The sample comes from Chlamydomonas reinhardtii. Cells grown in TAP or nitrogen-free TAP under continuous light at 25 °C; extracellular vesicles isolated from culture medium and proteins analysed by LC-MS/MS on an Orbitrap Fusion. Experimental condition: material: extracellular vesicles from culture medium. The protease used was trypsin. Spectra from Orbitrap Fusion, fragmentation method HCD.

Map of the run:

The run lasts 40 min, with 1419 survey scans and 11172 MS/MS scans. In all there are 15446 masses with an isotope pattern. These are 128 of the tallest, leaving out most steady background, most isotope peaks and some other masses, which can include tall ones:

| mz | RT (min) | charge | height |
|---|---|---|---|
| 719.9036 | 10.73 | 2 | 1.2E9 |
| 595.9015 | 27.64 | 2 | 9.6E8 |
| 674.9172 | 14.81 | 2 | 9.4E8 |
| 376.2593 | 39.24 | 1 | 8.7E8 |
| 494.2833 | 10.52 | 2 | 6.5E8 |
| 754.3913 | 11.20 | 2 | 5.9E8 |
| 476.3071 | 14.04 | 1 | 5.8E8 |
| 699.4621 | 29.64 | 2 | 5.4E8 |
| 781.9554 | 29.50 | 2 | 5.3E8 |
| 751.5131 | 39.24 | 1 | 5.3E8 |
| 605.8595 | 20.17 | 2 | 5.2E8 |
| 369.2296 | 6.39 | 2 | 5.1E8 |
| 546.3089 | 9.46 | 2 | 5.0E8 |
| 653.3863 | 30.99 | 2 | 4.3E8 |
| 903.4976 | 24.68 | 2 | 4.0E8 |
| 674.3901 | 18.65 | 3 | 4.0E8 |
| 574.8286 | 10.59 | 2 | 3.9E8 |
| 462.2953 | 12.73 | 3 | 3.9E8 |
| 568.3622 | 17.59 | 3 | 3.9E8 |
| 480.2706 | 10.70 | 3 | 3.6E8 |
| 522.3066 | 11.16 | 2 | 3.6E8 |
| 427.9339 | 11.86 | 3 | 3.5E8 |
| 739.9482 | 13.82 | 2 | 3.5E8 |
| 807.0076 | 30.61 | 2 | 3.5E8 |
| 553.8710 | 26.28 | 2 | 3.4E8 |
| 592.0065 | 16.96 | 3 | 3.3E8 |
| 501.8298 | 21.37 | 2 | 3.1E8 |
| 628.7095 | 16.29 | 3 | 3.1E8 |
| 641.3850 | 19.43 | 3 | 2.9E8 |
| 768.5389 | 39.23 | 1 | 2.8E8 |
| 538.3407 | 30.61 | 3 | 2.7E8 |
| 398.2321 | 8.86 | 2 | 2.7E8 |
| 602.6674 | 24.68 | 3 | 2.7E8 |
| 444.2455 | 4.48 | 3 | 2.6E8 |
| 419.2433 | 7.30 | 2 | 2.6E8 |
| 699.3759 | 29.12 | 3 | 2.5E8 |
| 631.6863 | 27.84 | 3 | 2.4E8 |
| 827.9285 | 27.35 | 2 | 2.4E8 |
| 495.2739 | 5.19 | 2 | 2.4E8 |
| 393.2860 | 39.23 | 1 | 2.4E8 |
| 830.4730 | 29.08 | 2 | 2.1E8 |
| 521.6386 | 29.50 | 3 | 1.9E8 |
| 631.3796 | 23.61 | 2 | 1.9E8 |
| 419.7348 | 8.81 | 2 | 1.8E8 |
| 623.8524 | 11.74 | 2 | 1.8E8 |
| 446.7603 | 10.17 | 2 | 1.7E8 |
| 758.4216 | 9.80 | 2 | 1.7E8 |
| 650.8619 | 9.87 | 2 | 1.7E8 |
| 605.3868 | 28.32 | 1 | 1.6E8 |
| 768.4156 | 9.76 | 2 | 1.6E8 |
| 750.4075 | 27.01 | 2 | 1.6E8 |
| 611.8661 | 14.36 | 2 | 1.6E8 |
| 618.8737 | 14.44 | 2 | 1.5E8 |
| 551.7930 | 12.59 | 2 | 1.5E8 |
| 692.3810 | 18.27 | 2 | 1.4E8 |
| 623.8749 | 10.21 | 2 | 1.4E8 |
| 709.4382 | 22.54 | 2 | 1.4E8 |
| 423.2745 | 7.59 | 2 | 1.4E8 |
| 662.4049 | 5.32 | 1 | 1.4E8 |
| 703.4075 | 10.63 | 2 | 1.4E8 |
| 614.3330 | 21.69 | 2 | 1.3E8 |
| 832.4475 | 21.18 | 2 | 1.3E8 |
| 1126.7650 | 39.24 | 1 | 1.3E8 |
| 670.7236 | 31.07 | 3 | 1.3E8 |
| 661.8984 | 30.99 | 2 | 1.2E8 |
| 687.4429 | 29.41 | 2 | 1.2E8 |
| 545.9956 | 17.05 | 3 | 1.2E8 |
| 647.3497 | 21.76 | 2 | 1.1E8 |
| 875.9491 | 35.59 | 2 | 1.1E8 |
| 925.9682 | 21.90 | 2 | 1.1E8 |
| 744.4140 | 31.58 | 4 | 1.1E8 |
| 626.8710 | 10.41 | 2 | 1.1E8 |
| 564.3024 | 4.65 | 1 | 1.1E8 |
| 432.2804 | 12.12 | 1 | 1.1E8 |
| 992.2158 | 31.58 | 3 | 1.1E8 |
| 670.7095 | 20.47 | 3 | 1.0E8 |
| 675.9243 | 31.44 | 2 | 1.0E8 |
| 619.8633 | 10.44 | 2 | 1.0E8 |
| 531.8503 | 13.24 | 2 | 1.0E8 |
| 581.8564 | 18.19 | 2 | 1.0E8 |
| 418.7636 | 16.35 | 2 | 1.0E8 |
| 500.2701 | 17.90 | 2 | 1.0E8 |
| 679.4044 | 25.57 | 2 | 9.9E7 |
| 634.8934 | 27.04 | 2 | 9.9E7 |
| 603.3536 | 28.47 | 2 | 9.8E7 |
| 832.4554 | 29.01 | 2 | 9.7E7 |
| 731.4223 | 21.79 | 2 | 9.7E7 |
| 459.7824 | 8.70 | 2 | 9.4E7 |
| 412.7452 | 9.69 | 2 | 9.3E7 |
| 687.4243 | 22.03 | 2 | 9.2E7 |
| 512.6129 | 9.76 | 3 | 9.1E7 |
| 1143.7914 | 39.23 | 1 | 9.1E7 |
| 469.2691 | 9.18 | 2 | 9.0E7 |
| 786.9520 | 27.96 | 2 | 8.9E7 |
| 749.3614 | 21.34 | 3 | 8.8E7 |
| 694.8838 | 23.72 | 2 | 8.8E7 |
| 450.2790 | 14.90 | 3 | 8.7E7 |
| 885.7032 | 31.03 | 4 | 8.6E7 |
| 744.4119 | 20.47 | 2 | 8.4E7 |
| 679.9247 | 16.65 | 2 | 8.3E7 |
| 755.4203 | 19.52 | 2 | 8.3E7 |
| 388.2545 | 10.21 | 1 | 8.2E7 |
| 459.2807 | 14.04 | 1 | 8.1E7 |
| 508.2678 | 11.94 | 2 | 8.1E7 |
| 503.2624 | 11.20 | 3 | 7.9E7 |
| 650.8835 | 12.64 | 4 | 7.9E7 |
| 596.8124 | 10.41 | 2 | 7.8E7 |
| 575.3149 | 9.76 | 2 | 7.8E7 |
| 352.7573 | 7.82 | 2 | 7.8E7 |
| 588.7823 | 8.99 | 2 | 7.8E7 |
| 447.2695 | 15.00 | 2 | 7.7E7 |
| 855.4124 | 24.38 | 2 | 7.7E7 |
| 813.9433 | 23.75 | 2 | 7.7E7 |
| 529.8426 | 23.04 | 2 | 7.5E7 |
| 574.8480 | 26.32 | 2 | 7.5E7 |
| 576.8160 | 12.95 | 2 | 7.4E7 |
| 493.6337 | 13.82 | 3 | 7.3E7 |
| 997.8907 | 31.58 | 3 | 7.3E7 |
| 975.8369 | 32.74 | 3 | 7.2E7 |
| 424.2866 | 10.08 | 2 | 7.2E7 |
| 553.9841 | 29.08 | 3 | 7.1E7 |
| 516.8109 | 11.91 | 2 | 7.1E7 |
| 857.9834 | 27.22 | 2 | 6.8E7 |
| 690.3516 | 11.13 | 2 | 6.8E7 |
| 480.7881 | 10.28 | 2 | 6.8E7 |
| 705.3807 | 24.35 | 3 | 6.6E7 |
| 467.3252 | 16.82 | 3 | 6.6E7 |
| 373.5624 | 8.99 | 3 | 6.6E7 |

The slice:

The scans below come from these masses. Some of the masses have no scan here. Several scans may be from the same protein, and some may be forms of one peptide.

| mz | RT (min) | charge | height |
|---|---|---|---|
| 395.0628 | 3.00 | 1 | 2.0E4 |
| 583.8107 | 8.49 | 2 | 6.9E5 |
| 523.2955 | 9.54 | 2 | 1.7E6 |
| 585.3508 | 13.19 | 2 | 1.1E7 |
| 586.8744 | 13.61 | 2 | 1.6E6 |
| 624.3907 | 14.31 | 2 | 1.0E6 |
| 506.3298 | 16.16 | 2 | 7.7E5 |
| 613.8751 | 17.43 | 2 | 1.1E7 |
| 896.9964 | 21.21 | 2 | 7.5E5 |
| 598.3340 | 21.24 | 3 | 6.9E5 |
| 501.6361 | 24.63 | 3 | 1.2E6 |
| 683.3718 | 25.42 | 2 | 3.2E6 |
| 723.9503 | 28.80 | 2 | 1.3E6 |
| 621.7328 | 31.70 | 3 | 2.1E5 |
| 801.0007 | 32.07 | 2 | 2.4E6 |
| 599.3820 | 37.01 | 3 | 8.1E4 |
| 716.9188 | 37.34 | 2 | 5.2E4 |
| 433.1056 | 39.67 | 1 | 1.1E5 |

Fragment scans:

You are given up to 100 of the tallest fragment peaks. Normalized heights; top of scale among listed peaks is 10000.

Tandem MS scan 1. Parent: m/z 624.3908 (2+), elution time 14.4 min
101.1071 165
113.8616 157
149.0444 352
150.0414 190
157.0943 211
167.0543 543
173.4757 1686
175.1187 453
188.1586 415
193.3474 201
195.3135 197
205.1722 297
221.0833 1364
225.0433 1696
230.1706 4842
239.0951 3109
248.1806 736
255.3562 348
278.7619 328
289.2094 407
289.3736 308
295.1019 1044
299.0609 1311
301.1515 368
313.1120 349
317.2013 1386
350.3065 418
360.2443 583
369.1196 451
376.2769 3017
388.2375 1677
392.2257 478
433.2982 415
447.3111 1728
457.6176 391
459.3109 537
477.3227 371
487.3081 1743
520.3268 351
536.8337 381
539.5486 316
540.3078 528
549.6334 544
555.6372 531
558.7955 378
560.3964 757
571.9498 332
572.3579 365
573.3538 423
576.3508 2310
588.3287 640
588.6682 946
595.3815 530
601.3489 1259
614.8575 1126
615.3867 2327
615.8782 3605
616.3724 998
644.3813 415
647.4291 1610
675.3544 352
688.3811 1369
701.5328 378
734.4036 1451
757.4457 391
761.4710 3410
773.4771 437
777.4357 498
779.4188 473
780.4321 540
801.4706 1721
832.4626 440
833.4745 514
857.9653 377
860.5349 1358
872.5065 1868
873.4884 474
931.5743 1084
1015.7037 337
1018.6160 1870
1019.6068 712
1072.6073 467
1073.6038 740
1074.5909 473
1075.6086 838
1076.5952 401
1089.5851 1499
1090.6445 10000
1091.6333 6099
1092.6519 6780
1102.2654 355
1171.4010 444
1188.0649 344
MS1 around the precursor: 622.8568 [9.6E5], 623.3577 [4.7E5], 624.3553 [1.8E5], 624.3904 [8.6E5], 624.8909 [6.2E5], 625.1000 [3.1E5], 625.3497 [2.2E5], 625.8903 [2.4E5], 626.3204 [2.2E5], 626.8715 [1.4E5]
Top hit: (+229.16)-SAVNSLAK(+229.16) [high]
Protein: RNA cytidine acetyltransferase (CHLRE_03g192850v5, A0A2K3DYI2)
Peak assignments:
376.2769  y1+ +K(+229.16)
447.3111  y2+ +A
560.3964  y3+ +L
647.4291  y4+ +S
761.4710  y5+ +N
860.5349  y6+ +V
931.5743  y7+ +A
317.2013  b1+ +(+229.16)-S
388.2375  b2+ +A
487.3081  b3+ +V
601.3489  b4+ +N
688.3811  b5+ +S
801.4706  b6+ +L
872.5065  b7+ +A
289.2094  a1+
360.2443  a2+
459.3109  a3+
573.3538  a4+
615.3867  parent-H2O++
615.8782  parent-NH3++
301.1515  internal-VNS
230.1706  tag ion

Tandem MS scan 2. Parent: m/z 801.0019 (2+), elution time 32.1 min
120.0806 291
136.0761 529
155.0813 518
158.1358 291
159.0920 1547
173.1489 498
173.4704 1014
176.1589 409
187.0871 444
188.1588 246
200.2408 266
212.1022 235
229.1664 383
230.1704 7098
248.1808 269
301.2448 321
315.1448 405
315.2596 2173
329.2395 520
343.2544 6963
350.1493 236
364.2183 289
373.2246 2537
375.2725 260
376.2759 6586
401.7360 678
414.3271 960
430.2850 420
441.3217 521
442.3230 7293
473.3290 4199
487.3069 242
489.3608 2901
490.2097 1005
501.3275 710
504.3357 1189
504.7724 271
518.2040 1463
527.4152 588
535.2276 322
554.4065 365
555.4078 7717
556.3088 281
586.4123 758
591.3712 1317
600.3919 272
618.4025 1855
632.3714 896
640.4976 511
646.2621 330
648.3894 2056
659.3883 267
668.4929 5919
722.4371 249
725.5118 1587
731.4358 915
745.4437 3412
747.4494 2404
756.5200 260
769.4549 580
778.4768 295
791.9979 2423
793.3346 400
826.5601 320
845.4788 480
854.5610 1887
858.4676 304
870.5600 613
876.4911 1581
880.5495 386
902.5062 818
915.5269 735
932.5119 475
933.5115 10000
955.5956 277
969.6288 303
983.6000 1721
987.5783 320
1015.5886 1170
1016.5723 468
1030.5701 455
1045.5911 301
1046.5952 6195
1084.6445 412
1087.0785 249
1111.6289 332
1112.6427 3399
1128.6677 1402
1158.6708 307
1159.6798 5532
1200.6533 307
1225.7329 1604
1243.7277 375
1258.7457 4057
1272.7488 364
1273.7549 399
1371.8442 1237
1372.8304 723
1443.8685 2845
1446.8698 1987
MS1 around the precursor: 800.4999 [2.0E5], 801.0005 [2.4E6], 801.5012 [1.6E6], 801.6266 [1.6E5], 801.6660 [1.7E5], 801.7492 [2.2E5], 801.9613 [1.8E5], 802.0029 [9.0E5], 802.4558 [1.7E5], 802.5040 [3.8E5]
Top hit: (+229.16)-LVLLGEEEIK(+229.16) [high]
Protein: Terpene cyclase/mutase family member (CHLRE_01g011100v5, A0A2K3E5J2)
Peak assignments:
376.2759  y1+ +K(+229.16)
489.3608  y2+ +I
618.4025  y3+ +E
747.4494  y4+ +E
876.4911  y5+ +E
933.5115  y6+ +G
1046.5952  y7+ +L
1159.6798  y8+ +L
1258.7457  y9+ +V
343.2544  b1+ +(+229.16)-L
442.3230  b2+ +V
555.4078  b3+ +L
668.4929  b4+ +L
725.5118  b5+ +G
854.5610  b6+ +E
983.6000  b7+ +E
1112.6427  b8+ +E
1225.7329  b9+ +I
600.3919  y3-H2O+
315.2596  a1+
414.3271  a2+
527.4152  a3+
640.4976  a4+
826.5601  a6+
1084.6445  a8+
791.9979  parent-H2O++
230.1704  tag ion

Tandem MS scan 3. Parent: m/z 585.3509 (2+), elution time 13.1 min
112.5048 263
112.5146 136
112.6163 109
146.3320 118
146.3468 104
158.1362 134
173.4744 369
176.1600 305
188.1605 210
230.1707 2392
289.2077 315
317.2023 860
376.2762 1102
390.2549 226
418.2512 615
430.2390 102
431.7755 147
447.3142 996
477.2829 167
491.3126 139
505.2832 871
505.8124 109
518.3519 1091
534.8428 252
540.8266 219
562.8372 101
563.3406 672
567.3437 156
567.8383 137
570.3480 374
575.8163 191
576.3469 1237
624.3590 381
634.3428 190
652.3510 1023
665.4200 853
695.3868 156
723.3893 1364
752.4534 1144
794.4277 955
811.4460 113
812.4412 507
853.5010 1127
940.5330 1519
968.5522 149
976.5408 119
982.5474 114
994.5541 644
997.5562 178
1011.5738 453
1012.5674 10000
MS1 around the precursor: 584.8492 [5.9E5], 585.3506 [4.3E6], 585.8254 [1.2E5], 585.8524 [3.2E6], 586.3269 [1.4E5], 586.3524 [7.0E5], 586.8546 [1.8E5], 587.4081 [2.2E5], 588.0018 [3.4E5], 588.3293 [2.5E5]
Top hit: (+229.16)-STSFAAK(+229.16) [high]
Protein: Small ribosomal subunit protein uS11c (rps11, Q7YKX3)
Peak assignments:
376.2762  y1+ +K(+229.16)
447.3142  y2+ +A
518.3519  y3+ +A
665.4200  y4+ +F
752.4534  y5+ +S
853.5010  y6+ +T
317.2023  b1+ +(+229.16)-S
418.2512  b2+ +T
505.2832  b3+ +S
652.3510  b4+ +F
723.3893  b5+ +A
794.4277  b6+ +A
634.3428  b4-H2O+
289.2077  a1+
390.2549  a2+
624.3590  a4+
576.3469  parent-H2O++
230.1707  tag ion

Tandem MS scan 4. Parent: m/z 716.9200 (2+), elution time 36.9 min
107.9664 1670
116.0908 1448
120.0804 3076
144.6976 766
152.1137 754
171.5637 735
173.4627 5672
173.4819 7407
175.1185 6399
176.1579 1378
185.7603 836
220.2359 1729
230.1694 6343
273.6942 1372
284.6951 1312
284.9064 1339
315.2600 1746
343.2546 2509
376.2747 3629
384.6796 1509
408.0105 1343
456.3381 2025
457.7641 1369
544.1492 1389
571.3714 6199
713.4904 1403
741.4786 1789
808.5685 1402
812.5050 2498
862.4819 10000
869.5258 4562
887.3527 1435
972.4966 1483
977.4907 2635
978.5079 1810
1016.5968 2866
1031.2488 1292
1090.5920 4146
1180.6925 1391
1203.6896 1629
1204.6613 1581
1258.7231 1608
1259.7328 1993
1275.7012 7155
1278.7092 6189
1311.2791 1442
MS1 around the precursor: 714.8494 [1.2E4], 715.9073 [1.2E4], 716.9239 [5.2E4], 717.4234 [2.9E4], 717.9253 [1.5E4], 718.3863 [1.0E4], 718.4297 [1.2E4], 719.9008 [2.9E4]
Top hit: (+229.16)-LLDGIAGFLER [fairly high]
Protein: Uncharacterized protein (CHLRE_01g012350v5, A0A2K3E5I9)
Peak assignments:
175.1185  y1+ +R
862.4819  y8+
977.4907  y9+ +D
1090.5920  y10+ +L
343.2546  b1+ +(+229.16)-L
456.3381  b2+ +L
571.3714  b3+ +D
741.4786  b5+ +GI
812.5050  b6+ +A
869.5258  b7+ +G
1016.5968  b8+ +F
1258.7231  b10+ +LE
315.2600  a1+
120.0804  imm(F)
230.1694  tag ion
1259.7328  b10+ isotope

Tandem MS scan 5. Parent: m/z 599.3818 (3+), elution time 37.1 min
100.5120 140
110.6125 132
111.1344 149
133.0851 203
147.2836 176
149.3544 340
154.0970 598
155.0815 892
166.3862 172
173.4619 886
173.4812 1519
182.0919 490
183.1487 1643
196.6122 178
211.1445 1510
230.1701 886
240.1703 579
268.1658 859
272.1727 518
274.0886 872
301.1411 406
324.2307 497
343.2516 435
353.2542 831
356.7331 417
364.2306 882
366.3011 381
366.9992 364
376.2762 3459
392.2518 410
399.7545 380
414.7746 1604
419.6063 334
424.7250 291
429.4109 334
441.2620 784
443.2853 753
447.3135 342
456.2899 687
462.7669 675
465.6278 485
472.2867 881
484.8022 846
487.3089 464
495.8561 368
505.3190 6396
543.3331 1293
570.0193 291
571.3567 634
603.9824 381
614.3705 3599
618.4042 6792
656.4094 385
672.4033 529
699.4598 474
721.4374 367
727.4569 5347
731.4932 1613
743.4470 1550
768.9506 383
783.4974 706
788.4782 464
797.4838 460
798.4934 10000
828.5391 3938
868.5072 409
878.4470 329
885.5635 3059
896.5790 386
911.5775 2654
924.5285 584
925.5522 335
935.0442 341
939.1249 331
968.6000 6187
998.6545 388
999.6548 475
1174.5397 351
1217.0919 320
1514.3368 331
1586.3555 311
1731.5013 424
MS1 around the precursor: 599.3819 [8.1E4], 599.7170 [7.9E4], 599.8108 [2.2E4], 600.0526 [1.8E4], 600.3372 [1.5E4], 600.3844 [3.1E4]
Top hit: (+229.16)-LAEALALGPLLEK(+229.16) [high]
Protein: Uncharacterized protein (CHLRE_01g012350v5, A0A2K3E5I9)
Peak assignments:
376.2762  y1+ +K(+229.16)
505.3190  y2+ +E
618.4042  y3+ +L
731.4932  y4+ +L
828.5391  y5+ +P
414.7746  y5++
885.5635  y6+ +G
443.2853  y6++
998.6545  y7+ +L
343.2516  b1+ +(+229.16)-L
543.3331  b3+ +AE
614.3705  b4+ +A
727.4569  b5+ +L
798.4934  b6+ +A
911.5775  b7+ +L
968.6000  b8+ +G
487.3089  y2-H2O+
699.4598  a5+
155.0815  internal-GP
183.1487  internal-PL-CO
211.1445  internal-PL
268.1658  internal-LGP
324.2307  internal-PLL
230.1701  tag ion
999.6548  y7+ isotope

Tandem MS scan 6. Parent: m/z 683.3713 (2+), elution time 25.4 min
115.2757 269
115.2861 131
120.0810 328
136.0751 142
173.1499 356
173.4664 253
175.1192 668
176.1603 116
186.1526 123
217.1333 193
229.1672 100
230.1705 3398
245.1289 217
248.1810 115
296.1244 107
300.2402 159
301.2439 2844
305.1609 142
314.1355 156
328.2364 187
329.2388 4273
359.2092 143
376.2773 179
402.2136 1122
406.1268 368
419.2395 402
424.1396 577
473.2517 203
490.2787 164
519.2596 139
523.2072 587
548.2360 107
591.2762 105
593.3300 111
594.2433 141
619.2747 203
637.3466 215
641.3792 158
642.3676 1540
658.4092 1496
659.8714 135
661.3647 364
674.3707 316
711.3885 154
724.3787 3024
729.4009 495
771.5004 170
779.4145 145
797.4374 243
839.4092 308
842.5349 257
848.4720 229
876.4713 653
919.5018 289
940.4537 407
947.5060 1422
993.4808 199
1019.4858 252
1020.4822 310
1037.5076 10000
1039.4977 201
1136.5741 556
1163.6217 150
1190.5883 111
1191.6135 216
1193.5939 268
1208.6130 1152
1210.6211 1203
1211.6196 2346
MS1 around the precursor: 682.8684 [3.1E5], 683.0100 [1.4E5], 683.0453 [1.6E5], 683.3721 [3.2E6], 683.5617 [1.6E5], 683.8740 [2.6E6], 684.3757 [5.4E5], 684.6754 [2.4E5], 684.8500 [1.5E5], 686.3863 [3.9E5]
Top hit: (+229.16)-VPTDSFAPFR [high]
Protein: Putative sphingomylinase (SM, Q0ZAI8)
Peak assignments:
175.1192  y1+ +R
419.2395  y3+ +PF
490.2787  y4+ +A
637.3466  y5+ +F
724.3787  y6+ +S
839.4092  y7+ +D
940.4537  y8+ +T
1037.5076  y9+ +P
519.2596  y9++
329.2388  b1+ +(+229.16)-V
642.3676  b4+ +PTD
729.4009  b5+ +S
876.4713  b6+ +F
947.5060  b7+ +A
305.1609  y2-NH3+
402.2136  y3-NH3+
473.2517  y4-NH3+
1020.4822  y9-NH3+
711.3885  b5-H2O+
301.2439  a1+
848.4720  a6+
674.3707  parent-H2O++
217.1333  internal-PF-CO
245.1289  internal-PF
296.1244  internal-PTD-H2O
314.1355  internal-PTD
548.2360  internal-PTDSF
619.2747  internal-PTDSFA
120.0810  imm(F)
230.1705  tag ion

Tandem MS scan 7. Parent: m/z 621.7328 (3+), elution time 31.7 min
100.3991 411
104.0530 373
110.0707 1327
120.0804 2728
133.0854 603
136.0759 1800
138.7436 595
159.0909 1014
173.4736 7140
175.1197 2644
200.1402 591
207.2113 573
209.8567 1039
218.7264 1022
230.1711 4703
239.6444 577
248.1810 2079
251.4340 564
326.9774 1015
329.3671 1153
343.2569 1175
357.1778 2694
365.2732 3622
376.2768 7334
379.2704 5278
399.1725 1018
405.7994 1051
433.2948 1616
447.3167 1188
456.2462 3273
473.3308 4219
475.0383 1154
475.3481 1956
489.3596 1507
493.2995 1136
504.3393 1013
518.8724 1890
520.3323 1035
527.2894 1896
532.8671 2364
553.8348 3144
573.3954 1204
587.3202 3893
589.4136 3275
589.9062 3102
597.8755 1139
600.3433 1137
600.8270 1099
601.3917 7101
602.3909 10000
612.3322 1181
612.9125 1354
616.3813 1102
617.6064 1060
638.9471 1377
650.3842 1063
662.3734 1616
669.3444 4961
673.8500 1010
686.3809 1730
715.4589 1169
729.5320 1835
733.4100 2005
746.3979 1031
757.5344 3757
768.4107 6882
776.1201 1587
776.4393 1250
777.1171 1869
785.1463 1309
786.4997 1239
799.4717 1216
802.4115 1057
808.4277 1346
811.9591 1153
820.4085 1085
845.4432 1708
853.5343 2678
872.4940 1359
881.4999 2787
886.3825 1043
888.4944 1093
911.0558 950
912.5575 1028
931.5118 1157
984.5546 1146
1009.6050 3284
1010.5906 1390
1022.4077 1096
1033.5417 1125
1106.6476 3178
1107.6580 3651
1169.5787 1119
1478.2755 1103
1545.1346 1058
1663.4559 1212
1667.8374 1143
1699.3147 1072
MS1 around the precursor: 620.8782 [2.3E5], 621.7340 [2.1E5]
Top hit: (+229.16)-K(+229.16)GLPPLLVPLSDR [fairly high]
Protein: RNA cytidine acetyltransferase (CHLRE_03g192850v5, A0A2K3DYI2)
Peak assignments:
175.1197  y1+ +R
587.3202  y5+
686.3809  y6+ +V
799.4717  y7+ +L
912.5575  y8+ +L
1009.6050  y9+ +P
1106.6476  y10+ +P
553.8348  y10++
757.5344  b3+ +(+229.16)-K(+229.16)GL
379.2704  b3++
532.8671  b6++ +PPL
589.4136  b7++ +L
638.9471  b8++ +V
729.5320  a3+
230.1711  tag ion
1107.6580  y10+ isotope

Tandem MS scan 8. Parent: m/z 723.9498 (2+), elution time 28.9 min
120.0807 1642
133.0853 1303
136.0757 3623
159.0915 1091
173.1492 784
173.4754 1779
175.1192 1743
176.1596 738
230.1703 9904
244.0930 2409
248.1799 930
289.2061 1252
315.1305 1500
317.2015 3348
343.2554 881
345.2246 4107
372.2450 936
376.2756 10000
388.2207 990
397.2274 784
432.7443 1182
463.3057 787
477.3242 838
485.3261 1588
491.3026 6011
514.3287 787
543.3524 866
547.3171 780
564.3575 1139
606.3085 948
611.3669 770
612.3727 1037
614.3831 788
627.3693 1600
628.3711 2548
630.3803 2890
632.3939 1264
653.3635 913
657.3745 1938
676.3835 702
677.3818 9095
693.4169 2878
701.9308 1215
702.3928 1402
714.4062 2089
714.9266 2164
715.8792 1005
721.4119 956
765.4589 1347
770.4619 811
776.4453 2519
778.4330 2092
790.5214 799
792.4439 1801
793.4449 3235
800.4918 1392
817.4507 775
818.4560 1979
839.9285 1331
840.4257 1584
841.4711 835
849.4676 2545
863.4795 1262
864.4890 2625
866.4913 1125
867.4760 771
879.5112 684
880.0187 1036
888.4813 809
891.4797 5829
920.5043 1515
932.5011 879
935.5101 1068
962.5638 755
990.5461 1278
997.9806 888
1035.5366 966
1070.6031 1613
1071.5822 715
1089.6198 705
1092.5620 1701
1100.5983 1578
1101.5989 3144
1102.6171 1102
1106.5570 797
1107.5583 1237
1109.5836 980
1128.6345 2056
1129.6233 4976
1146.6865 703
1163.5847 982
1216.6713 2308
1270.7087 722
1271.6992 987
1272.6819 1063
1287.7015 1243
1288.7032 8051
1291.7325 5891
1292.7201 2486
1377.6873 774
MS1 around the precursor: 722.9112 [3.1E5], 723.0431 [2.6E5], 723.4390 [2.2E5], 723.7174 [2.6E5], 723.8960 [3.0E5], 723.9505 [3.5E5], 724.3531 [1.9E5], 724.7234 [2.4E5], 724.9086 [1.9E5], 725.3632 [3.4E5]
Top hit: (+229.16)-AALGDLLTSK(+229.16) [fairly high]
Protein: Uncharacterized protein (CHLRE_01g012350v5, A0A2K3E5I9)
Peak assignments:
376.2756  y1+ +K(+229.16)
463.3057  y2+ +S
564.3575  y3+ +T
790.5214  y5+ +LL
962.5638  y7+ +GD
1146.6865  y9+ +AL
372.2450  b2+ +(+229.16)-AA
485.3261  b3+ +L
657.3745  b5+ +GD
770.4619  b6+ +L
230.1703  tag ion

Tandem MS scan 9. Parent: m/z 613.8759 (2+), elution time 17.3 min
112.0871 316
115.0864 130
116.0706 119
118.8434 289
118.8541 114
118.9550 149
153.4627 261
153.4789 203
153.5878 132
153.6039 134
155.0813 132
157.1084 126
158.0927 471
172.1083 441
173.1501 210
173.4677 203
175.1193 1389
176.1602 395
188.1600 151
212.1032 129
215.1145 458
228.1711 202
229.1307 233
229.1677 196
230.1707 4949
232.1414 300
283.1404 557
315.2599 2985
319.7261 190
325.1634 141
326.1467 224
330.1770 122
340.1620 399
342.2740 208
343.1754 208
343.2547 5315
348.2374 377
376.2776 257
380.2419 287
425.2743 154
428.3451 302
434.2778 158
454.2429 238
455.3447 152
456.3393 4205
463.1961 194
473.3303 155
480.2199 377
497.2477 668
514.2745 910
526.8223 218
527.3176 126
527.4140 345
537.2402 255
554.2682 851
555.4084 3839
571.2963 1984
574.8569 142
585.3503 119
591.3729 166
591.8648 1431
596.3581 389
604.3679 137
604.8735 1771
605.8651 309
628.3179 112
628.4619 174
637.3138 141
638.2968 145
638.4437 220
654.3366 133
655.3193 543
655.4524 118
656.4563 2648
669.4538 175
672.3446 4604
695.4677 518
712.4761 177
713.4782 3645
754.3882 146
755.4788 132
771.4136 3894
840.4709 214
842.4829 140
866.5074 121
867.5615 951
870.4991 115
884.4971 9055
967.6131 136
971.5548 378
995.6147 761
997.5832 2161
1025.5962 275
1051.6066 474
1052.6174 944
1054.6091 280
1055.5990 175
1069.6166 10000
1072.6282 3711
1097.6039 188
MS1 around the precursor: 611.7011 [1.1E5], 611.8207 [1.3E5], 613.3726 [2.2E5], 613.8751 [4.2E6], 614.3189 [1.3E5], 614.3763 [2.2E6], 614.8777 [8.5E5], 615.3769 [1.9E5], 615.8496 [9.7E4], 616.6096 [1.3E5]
Top hit: (+229.16)-ILVTGPGQGR [high]
Protein: Small ribosomal subunit protein uS11c (rps11, Q7YKX3)
Peak assignments:
175.1193  y1+ +R
232.1414  y2+ +G
514.2745  y5+ +PGQ
571.2963  y6+ +G
672.3446  y7+ +T
771.4136  y8+ +V
884.4971  y9+ +L
343.2547  b1+ +(+229.16)-I
456.3393  b2+ +L
555.4084  b3+ +V
656.4563  b4+ +T
713.4782  b5+ +G
995.6147  b8+ +PGQ
157.1084  y1-H2O+
158.0927  y1-NH3+
215.1145  y2-NH3+
343.1754  y3-NH3+
497.2477  y5-NH3+
554.2682  y6-NH3+
654.3366  y7-H2O+
655.3193  y7-NH3+
754.3882  y8-NH3+
638.4437  b4-H2O+
695.4677  b5-H2O+
315.2599  a1+
428.3451  a2+
527.4140  a3+
628.4619  a4+
967.6131  a8+
604.8735  parent-H2O++
155.0813  internal-GP
212.1032  internal-GPG
283.1404  internal-PGQ
340.1620  internal-GPGQ
112.0871  imm(R-NH3)
230.1707  tag ion

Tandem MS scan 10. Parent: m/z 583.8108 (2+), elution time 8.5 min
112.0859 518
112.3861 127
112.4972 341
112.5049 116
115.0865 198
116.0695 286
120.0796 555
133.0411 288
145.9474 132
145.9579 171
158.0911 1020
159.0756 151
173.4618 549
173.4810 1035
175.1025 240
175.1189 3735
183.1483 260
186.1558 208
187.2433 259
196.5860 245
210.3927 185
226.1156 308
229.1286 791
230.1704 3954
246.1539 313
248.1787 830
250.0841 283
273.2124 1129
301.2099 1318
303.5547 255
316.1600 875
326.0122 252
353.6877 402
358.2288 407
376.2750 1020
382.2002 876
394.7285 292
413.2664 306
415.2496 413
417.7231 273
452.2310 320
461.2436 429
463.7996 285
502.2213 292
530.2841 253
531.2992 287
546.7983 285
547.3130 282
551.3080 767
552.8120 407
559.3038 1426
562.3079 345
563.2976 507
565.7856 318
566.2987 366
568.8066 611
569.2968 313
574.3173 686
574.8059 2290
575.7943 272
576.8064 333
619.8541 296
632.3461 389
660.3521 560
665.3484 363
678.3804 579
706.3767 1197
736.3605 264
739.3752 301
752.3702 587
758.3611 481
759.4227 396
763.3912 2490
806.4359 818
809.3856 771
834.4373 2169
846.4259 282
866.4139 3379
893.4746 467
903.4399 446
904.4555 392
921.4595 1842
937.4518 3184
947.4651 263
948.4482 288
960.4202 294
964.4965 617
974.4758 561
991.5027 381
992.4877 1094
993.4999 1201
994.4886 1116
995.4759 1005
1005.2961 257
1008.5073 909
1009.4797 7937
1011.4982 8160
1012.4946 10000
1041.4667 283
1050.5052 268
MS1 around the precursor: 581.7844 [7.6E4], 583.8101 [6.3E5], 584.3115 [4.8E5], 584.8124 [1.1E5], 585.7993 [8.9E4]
Top hit: (+229.16)-AGGSGFGASAR [high]
Protein: ABC transporter domain-containing protein (CHLRE_01g029900v5, A0A2K3E6M2)
Peak assignments:
175.1189  y1+ +R
246.1539  y2+ +A
461.2436  y5+ +GAS
665.3484  y7+ +GF
752.3702  y8+ +S
809.3856  y9+ +G
866.4139  y10+ +G
301.2099  b1+ +(+229.16)-A
358.2288  b2+ +G
415.2496  b3+ +G
559.3038  b5+ +SG
706.3767  b6+ +F
763.3912  b7+ +G
834.4373  b8+ +A
921.4595  b9+ +S
992.4877  b10+ +A
158.0911  y1-NH3+
229.1286  y2-NH3+
316.1600  y3-NH3+
903.4399  b9-H2O+
974.4758  b10-H2O+
273.2124  a1+
678.3804  a6+
806.4359  a8+
574.8059  parent-H2O++
112.0859  imm(R-NH3)
120.0796  imm(F)
230.1704  tag ion
993.4999  b10+ isotope

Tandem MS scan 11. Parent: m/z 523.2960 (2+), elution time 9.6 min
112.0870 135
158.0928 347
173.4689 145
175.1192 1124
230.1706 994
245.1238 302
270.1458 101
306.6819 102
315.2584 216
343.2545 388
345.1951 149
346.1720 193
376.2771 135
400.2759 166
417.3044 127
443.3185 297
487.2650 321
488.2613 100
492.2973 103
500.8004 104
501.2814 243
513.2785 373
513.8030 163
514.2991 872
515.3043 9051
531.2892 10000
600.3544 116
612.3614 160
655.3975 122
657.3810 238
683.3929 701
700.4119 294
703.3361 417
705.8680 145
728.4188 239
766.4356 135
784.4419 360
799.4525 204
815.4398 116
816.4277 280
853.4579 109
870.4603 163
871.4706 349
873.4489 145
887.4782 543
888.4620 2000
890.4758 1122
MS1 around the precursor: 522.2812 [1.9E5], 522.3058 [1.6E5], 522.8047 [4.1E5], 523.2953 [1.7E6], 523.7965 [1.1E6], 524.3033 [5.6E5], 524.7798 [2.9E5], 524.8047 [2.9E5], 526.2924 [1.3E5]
Top hit: (+229.16)-LGDPATSR [high]
Protein: TROVE domain-containing protein (CHLRE_17g726850v5, A0A2K3CQP7)
Peak assignments:
175.1192  y1+ +R
531.2892  y5+
703.3361  y7+ +GD
343.2545  b1+ +(+229.16)-L
400.2759  b2+ +G
515.3043  b3+ +D
612.3614  b4+ +P
683.3929  b5+ +A
784.4419  b6+ +T
871.4706  b7+ +S
158.0928  y1-NH3+
245.1238  y2-NH3+
346.1720  y3-NH3+
513.2785  y5-H2O+
766.4356  b6-H2O+
853.4579  b7-H2O+
315.2584  a1+
655.3975  a5+
270.1458  internal-PAT
112.0870  imm(R-NH3)
230.1706  tag ion

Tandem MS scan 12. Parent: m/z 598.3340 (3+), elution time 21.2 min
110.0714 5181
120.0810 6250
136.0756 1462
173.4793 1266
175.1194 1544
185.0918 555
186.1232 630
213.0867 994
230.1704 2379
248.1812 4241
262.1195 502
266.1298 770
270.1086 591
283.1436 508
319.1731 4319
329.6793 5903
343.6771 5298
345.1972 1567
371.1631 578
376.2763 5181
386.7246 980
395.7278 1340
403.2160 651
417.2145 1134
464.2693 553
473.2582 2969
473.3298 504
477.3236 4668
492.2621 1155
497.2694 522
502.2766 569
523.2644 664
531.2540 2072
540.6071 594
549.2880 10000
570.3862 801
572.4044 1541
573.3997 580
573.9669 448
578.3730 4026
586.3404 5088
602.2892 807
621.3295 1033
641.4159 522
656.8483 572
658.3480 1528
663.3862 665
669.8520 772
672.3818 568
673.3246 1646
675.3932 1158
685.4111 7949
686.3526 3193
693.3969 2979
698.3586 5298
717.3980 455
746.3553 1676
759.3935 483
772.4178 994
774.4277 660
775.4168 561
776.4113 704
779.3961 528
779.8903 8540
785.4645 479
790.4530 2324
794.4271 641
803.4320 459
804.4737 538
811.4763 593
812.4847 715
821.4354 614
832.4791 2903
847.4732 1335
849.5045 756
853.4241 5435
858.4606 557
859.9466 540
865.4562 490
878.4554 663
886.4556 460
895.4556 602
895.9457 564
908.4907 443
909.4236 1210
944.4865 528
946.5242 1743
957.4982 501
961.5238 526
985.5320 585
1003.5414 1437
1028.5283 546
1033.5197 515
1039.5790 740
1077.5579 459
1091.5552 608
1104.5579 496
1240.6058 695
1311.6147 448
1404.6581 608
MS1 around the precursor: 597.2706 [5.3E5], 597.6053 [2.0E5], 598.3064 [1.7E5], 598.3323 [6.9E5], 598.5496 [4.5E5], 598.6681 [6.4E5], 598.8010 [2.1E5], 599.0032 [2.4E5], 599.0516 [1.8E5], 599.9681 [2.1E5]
Top hit: (+229.16)-QDIVFNGPDTTK(+229.16) [high]
Protein: 4Fe-4S ferredoxin-type domain-containing protein (CHLRE_03g204450v5, A0A2K3DZ46)
Peak assignments:
376.2763  y1+ +K(+229.16)
477.3236  y2+ +T
578.3730  y3+ +T
693.3969  y4+ +D
790.4530  y5+ +P
395.7278  y5++
847.4732  y6+ +G
961.5238  y7+ +N
473.2582  b2+ +(+229.16)-QD
586.3404  b3+ +I
685.4111  b4+ +V
832.4791  b5+ +F
946.5242  b6+ +N
1003.5414  b7+ +G
675.3932  y4-H2O+
386.7246  y5-H2O++
944.4865  y7-NH3+
1091.5552  y8-NH3+
985.5320  b7-H2O+
270.1086  internal-GPD
120.0810  imm(F)
230.1704  tag ion

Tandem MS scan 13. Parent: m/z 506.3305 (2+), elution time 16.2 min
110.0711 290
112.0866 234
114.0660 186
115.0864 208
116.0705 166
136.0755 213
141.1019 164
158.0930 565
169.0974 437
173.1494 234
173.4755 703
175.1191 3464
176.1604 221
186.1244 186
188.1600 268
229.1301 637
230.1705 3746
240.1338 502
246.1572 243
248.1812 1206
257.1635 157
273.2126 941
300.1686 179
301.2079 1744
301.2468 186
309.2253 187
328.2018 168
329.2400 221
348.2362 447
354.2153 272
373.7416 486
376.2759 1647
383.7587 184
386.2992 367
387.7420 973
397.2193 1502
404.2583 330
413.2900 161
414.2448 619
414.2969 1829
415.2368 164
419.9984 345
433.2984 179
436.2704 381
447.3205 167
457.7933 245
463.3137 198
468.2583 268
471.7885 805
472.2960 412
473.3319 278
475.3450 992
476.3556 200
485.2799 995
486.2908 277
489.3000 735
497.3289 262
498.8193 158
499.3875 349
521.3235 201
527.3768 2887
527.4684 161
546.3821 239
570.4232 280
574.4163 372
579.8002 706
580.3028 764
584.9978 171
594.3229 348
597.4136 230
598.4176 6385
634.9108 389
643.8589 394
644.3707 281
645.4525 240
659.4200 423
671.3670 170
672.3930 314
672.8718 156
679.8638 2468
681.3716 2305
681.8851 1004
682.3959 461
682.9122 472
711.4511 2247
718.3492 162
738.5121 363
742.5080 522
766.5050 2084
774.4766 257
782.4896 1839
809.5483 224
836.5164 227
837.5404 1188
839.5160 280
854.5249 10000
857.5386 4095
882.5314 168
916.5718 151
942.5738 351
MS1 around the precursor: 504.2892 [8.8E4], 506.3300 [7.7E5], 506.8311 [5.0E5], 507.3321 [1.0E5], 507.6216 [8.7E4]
Top hit: (+229.16)-ALLAPAAR [high]
Protein: NADPH:adrenodoxin oxidoreductase, mitochondrial (CHLRE_13g562550v5, A0A2K3CZ17)
Peak assignments:
175.1191  y1+ +R
246.1572  y2+ +A
414.2448  y4+ +PA
485.2799  y5+ +A
711.4511  y7+ +LL
301.2079  b1+ +(+229.16)-A
414.2969  b2+ +L
527.3768  b3+ +L
598.4176  b4+ +A
766.5050  b6+ +PA
837.5404  b7+ +A
158.0930  y1-NH3+
229.1301  y2-NH3+
300.1686  y3-NH3+
397.2193  y4-NH3+
468.2583  y5-NH3+
273.2126  a1+
386.2992  a2+
499.3875  a3+
738.5121  a6+
809.5483  a7+
497.3289  parent-H2O++
240.1338  internal-APA
112.0866  imm(R-NH3)
230.1705  tag ion

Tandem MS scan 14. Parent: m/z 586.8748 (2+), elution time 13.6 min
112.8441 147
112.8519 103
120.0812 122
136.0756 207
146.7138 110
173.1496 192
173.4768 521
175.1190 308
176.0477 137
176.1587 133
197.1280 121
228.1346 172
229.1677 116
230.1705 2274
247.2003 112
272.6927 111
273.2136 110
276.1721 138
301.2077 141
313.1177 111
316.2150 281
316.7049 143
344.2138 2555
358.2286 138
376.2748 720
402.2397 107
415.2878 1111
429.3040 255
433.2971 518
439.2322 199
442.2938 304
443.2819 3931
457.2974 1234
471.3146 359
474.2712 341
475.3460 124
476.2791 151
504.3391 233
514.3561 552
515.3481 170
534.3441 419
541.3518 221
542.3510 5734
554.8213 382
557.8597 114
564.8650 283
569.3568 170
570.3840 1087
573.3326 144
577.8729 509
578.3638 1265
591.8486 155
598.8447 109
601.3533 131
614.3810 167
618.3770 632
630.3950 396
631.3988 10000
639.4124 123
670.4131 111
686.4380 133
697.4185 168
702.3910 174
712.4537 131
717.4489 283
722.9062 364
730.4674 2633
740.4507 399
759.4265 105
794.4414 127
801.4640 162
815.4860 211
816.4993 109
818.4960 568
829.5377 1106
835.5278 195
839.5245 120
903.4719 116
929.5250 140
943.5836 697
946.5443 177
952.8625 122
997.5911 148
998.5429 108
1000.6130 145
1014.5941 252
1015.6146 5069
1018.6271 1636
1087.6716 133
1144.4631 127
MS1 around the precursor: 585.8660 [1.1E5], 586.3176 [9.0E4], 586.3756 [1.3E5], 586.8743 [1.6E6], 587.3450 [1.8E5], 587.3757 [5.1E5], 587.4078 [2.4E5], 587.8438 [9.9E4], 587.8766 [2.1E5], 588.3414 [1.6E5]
Top hit: (+229.16)-NVVPTGK(+229.16) [high]
Protein: TROVE domain-containing protein (CHLRE_17g726850v5, A0A2K3CQP7)
Peak assignments:
376.2748  y1+ +K(+229.16)
433.2971  y2+ +G
534.3441  y3+ +T
631.3988  y4+ +P
730.4674  y5+ +V
829.5377  y6+ +V
344.2138  b1+ +(+229.16)-N
443.2819  b2+ +V
542.3510  b3+ +V
740.4507  b5+ +PT
712.4537  y5-H2O+
316.2150  a1+
415.2878  a2+
514.3561  a3+
577.8729  parent-H2O++
578.3638  parent-NH3++
197.1280  internal-VP
230.1705  tag ion

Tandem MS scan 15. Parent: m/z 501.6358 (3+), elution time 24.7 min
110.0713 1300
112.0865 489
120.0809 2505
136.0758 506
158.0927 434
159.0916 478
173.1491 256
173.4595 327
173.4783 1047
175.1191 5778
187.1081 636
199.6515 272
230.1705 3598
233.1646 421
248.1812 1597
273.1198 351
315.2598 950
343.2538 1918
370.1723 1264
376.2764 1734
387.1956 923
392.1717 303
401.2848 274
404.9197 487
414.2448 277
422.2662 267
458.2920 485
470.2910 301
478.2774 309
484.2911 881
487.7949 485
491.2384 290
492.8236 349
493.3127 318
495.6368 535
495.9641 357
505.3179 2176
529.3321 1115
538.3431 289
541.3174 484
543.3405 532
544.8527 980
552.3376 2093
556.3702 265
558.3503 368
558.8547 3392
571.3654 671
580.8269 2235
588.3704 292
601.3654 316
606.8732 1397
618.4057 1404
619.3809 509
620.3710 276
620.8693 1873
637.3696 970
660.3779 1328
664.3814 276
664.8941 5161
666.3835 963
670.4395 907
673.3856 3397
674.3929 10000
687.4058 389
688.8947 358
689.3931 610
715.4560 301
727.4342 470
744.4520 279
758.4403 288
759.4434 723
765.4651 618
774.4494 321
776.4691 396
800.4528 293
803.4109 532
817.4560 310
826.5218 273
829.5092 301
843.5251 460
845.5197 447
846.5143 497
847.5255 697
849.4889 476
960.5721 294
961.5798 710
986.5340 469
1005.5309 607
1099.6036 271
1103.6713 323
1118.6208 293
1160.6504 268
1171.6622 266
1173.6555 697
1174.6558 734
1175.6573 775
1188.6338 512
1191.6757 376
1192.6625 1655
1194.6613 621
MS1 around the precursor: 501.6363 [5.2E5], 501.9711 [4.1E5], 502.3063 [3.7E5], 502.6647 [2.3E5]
Top hit: (+229.16)-LWMVK(+229.16)PDR [high]
Protein: 4Fe-4S ferredoxin-type domain-containing protein (CHLRE_03g204450v5, A0A2K3DZ46)
Peak assignments:
175.1191  y1+ +R
387.1956  y3+ +PD
744.4520  y4+ +K(+229.16)
843.5251  y5+ +V
422.2662  y5++
1160.6504  y7+ +WM
580.8269  y7++
343.2538  b1+ +(+229.16)-L
529.3321  b2+ +W
660.3779  b3+ +M
759.4434  b4+ +V
558.8547  b5++ +K(+229.16)
664.8941  b7++ +PD
158.0927  y1-NH3+
273.1198  y2-NH3+
370.1723  y3-NH3+
727.4342  y4-NH3+
315.2598  a1+
495.6368  parent-H2O+++
495.9641  parent-NH3+++
588.3704  internal-MVK(+229.16)
774.4494  internal-WMVK(+229.16)
112.0865  imm(R-NH3)
159.0916  imm(W)
230.1705  tag ion

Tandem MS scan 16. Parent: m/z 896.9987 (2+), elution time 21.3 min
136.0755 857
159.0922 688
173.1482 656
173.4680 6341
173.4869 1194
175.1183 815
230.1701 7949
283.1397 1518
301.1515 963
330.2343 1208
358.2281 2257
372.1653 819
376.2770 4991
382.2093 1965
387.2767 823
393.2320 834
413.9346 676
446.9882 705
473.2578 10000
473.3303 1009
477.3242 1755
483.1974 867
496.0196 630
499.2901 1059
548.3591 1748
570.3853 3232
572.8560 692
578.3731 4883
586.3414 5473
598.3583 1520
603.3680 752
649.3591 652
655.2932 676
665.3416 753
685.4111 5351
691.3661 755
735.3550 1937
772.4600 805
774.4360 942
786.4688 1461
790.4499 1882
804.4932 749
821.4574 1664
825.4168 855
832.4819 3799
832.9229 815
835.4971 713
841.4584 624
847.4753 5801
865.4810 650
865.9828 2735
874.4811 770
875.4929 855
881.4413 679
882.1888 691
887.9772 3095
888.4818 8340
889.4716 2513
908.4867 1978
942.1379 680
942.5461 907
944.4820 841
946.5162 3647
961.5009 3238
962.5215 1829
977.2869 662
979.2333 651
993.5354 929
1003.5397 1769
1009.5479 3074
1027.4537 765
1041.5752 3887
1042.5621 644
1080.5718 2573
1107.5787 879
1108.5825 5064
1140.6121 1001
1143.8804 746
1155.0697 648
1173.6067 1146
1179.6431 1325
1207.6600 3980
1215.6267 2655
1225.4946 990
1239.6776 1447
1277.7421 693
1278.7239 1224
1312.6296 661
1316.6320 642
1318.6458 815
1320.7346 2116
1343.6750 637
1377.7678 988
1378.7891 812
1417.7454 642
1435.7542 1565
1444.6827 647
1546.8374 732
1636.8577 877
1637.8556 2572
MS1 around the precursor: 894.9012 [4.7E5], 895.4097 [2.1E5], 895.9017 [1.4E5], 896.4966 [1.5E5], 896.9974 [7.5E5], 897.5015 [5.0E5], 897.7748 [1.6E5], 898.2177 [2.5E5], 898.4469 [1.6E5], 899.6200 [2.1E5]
Same neutral mass as scan 12, at another charge and at about the same time. The peaks in common include scan 12's b5+, b6+, b7+, y1+, y2+, y3+, y5+ and y6+.
Top hit: (+229.16)-QDIVFNGPDTTK(+229.16) [high]
Protein: 4Fe-4S ferredoxin-type domain-containing protein (CHLRE_03g204450v5, A0A2K3DZ46)
Peak assignments:
376.2770  y1+ +K(+229.16)
477.3242  y2+ +T
578.3731  y3+ +T
790.4499  y5+ +PD
847.4753  y6+ +G
961.5009  y7+ +N
1108.5825  y8+ +F
1207.6600  y9+ +V
1320.7346  y10+ +I
1435.7542  y11+ +D
358.2281  b1+ +(+229.16)-Q
473.2578  b2+ +D
586.3414  b3+ +I
685.4111  b4+ +V
832.4819  b5+ +F
946.5162  b6+ +N
1003.5397  b7+ +G
1215.6267  b9+ +PD
944.4820  y7-NH3+
1417.7454  y11-H2O+
330.2343  a1+
887.9772  parent-H2O++
888.4818  parent-NH3++
230.1701  tag ion

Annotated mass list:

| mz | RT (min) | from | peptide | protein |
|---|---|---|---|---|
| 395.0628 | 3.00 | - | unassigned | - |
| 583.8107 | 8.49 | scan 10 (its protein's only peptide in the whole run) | (+229.16)-AGGSGFGASAR | ABC transporter domain-containing protein (A0A2K3E6M2) (rests on one peptide) |
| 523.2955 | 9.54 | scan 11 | (+229.16)-LGDPATSR | TROVE domain-containing protein (A0A2K3CQP7) |
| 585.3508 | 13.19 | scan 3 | (+229.16)-STSFAAK(+229.16) | rps11 |
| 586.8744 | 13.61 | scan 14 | (+229.16)-NVVPTGK(+229.16) | TROVE domain-containing protein (A0A2K3CQP7) |
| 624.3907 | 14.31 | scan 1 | (+229.16)-SAVNSLAK(+229.16) | RNA cytidine acetyltransferase (A0A2K3DYI2) |
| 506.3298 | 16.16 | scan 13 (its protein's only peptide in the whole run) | (+229.16)-ALLAPAAR | NADPH:adrenodoxin oxidoreductase, mitochondrial (A0A2K3CZ17) (rests on one peptide) |
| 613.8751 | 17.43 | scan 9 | (+229.16)-ILVTGPGQGR | rps11 |
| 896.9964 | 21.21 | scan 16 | (+229.16)-QDIVFNGPDTTK(+229.16) | 4Fe-4S ferredoxin-type domain-containing protein (A0A2K3DZ46) |
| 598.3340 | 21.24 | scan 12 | (+229.16)-QDIVFNGPDTTK(+229.16) | 4Fe-4S ferredoxin-type domain-containing protein (A0A2K3DZ46) |
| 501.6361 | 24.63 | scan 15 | (+229.16)-LWMVK(+229.16)PDR | 4Fe-4S ferredoxin-type domain-containing protein (A0A2K3DZ46) |
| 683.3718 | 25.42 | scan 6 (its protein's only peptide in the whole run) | (+229.16)-VPTDSFAPFR | Putative sphingomylinase (Q0ZAI8) (rests on one peptide) |
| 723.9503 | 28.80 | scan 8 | (+229.16)-AALGDLLTSK(+229.16) | Uncharacterized protein (A0A2K3E5I9) |
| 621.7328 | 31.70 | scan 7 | (+229.16)-K(+229.16)GLPPLLVPLSDR | RNA cytidine acetyltransferase (A0A2K3DYI2) |
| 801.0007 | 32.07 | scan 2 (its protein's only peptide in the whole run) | (+229.16)-LVLLGEEEIK(+229.16) | Terpene cyclase/mutase family member (A0A2K3E5J2) (rests on one peptide) |
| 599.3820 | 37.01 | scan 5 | (+229.16)-LAEALALGPLLEK(+229.16) | Uncharacterized protein (A0A2K3E5I9) |
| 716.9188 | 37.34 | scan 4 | (+229.16)-LLDGIAGFLER | Uncharacterized protein (A0A2K3E5I9) |
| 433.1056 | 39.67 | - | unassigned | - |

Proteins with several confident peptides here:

- Scans 1 and 7: 2 peptides of RNA cytidine acetyltransferase (CHLRE_03g192850v5, A0A2K3DYI2). These scans cover residues 602-609 and 726-738 of its 1093 residues.
- Scans 3 and 9: 2 peptides of Small ribosomal subunit protein uS11c (rps11, Q7YKX3). These scans cover residues 59-65 and 85-94 of its 130 residues.
- Scans 4, 5 and 8: 3 peptides of Uncharacterized protein (CHLRE_01g012350v5, A0A2K3E5I9). These scans cover residues 442-452, 1154-1163 and 1318-1330 of its 1513 residues.
- Scans 11 and 14: 2 peptides of TROVE domain-containing protein (CHLRE_17g726850v5, A0A2K3CQP7). These scans cover residues 121-128 and 627-633 of its 805 residues.
- Scans 12, 15 and 16: 2 peptides of 4Fe-4S ferredoxin-type domain-containing protein (CHLRE_03g204450v5, A0A2K3DZ46). These scans cover residues 597-604 and 689-700 of its 877 residues.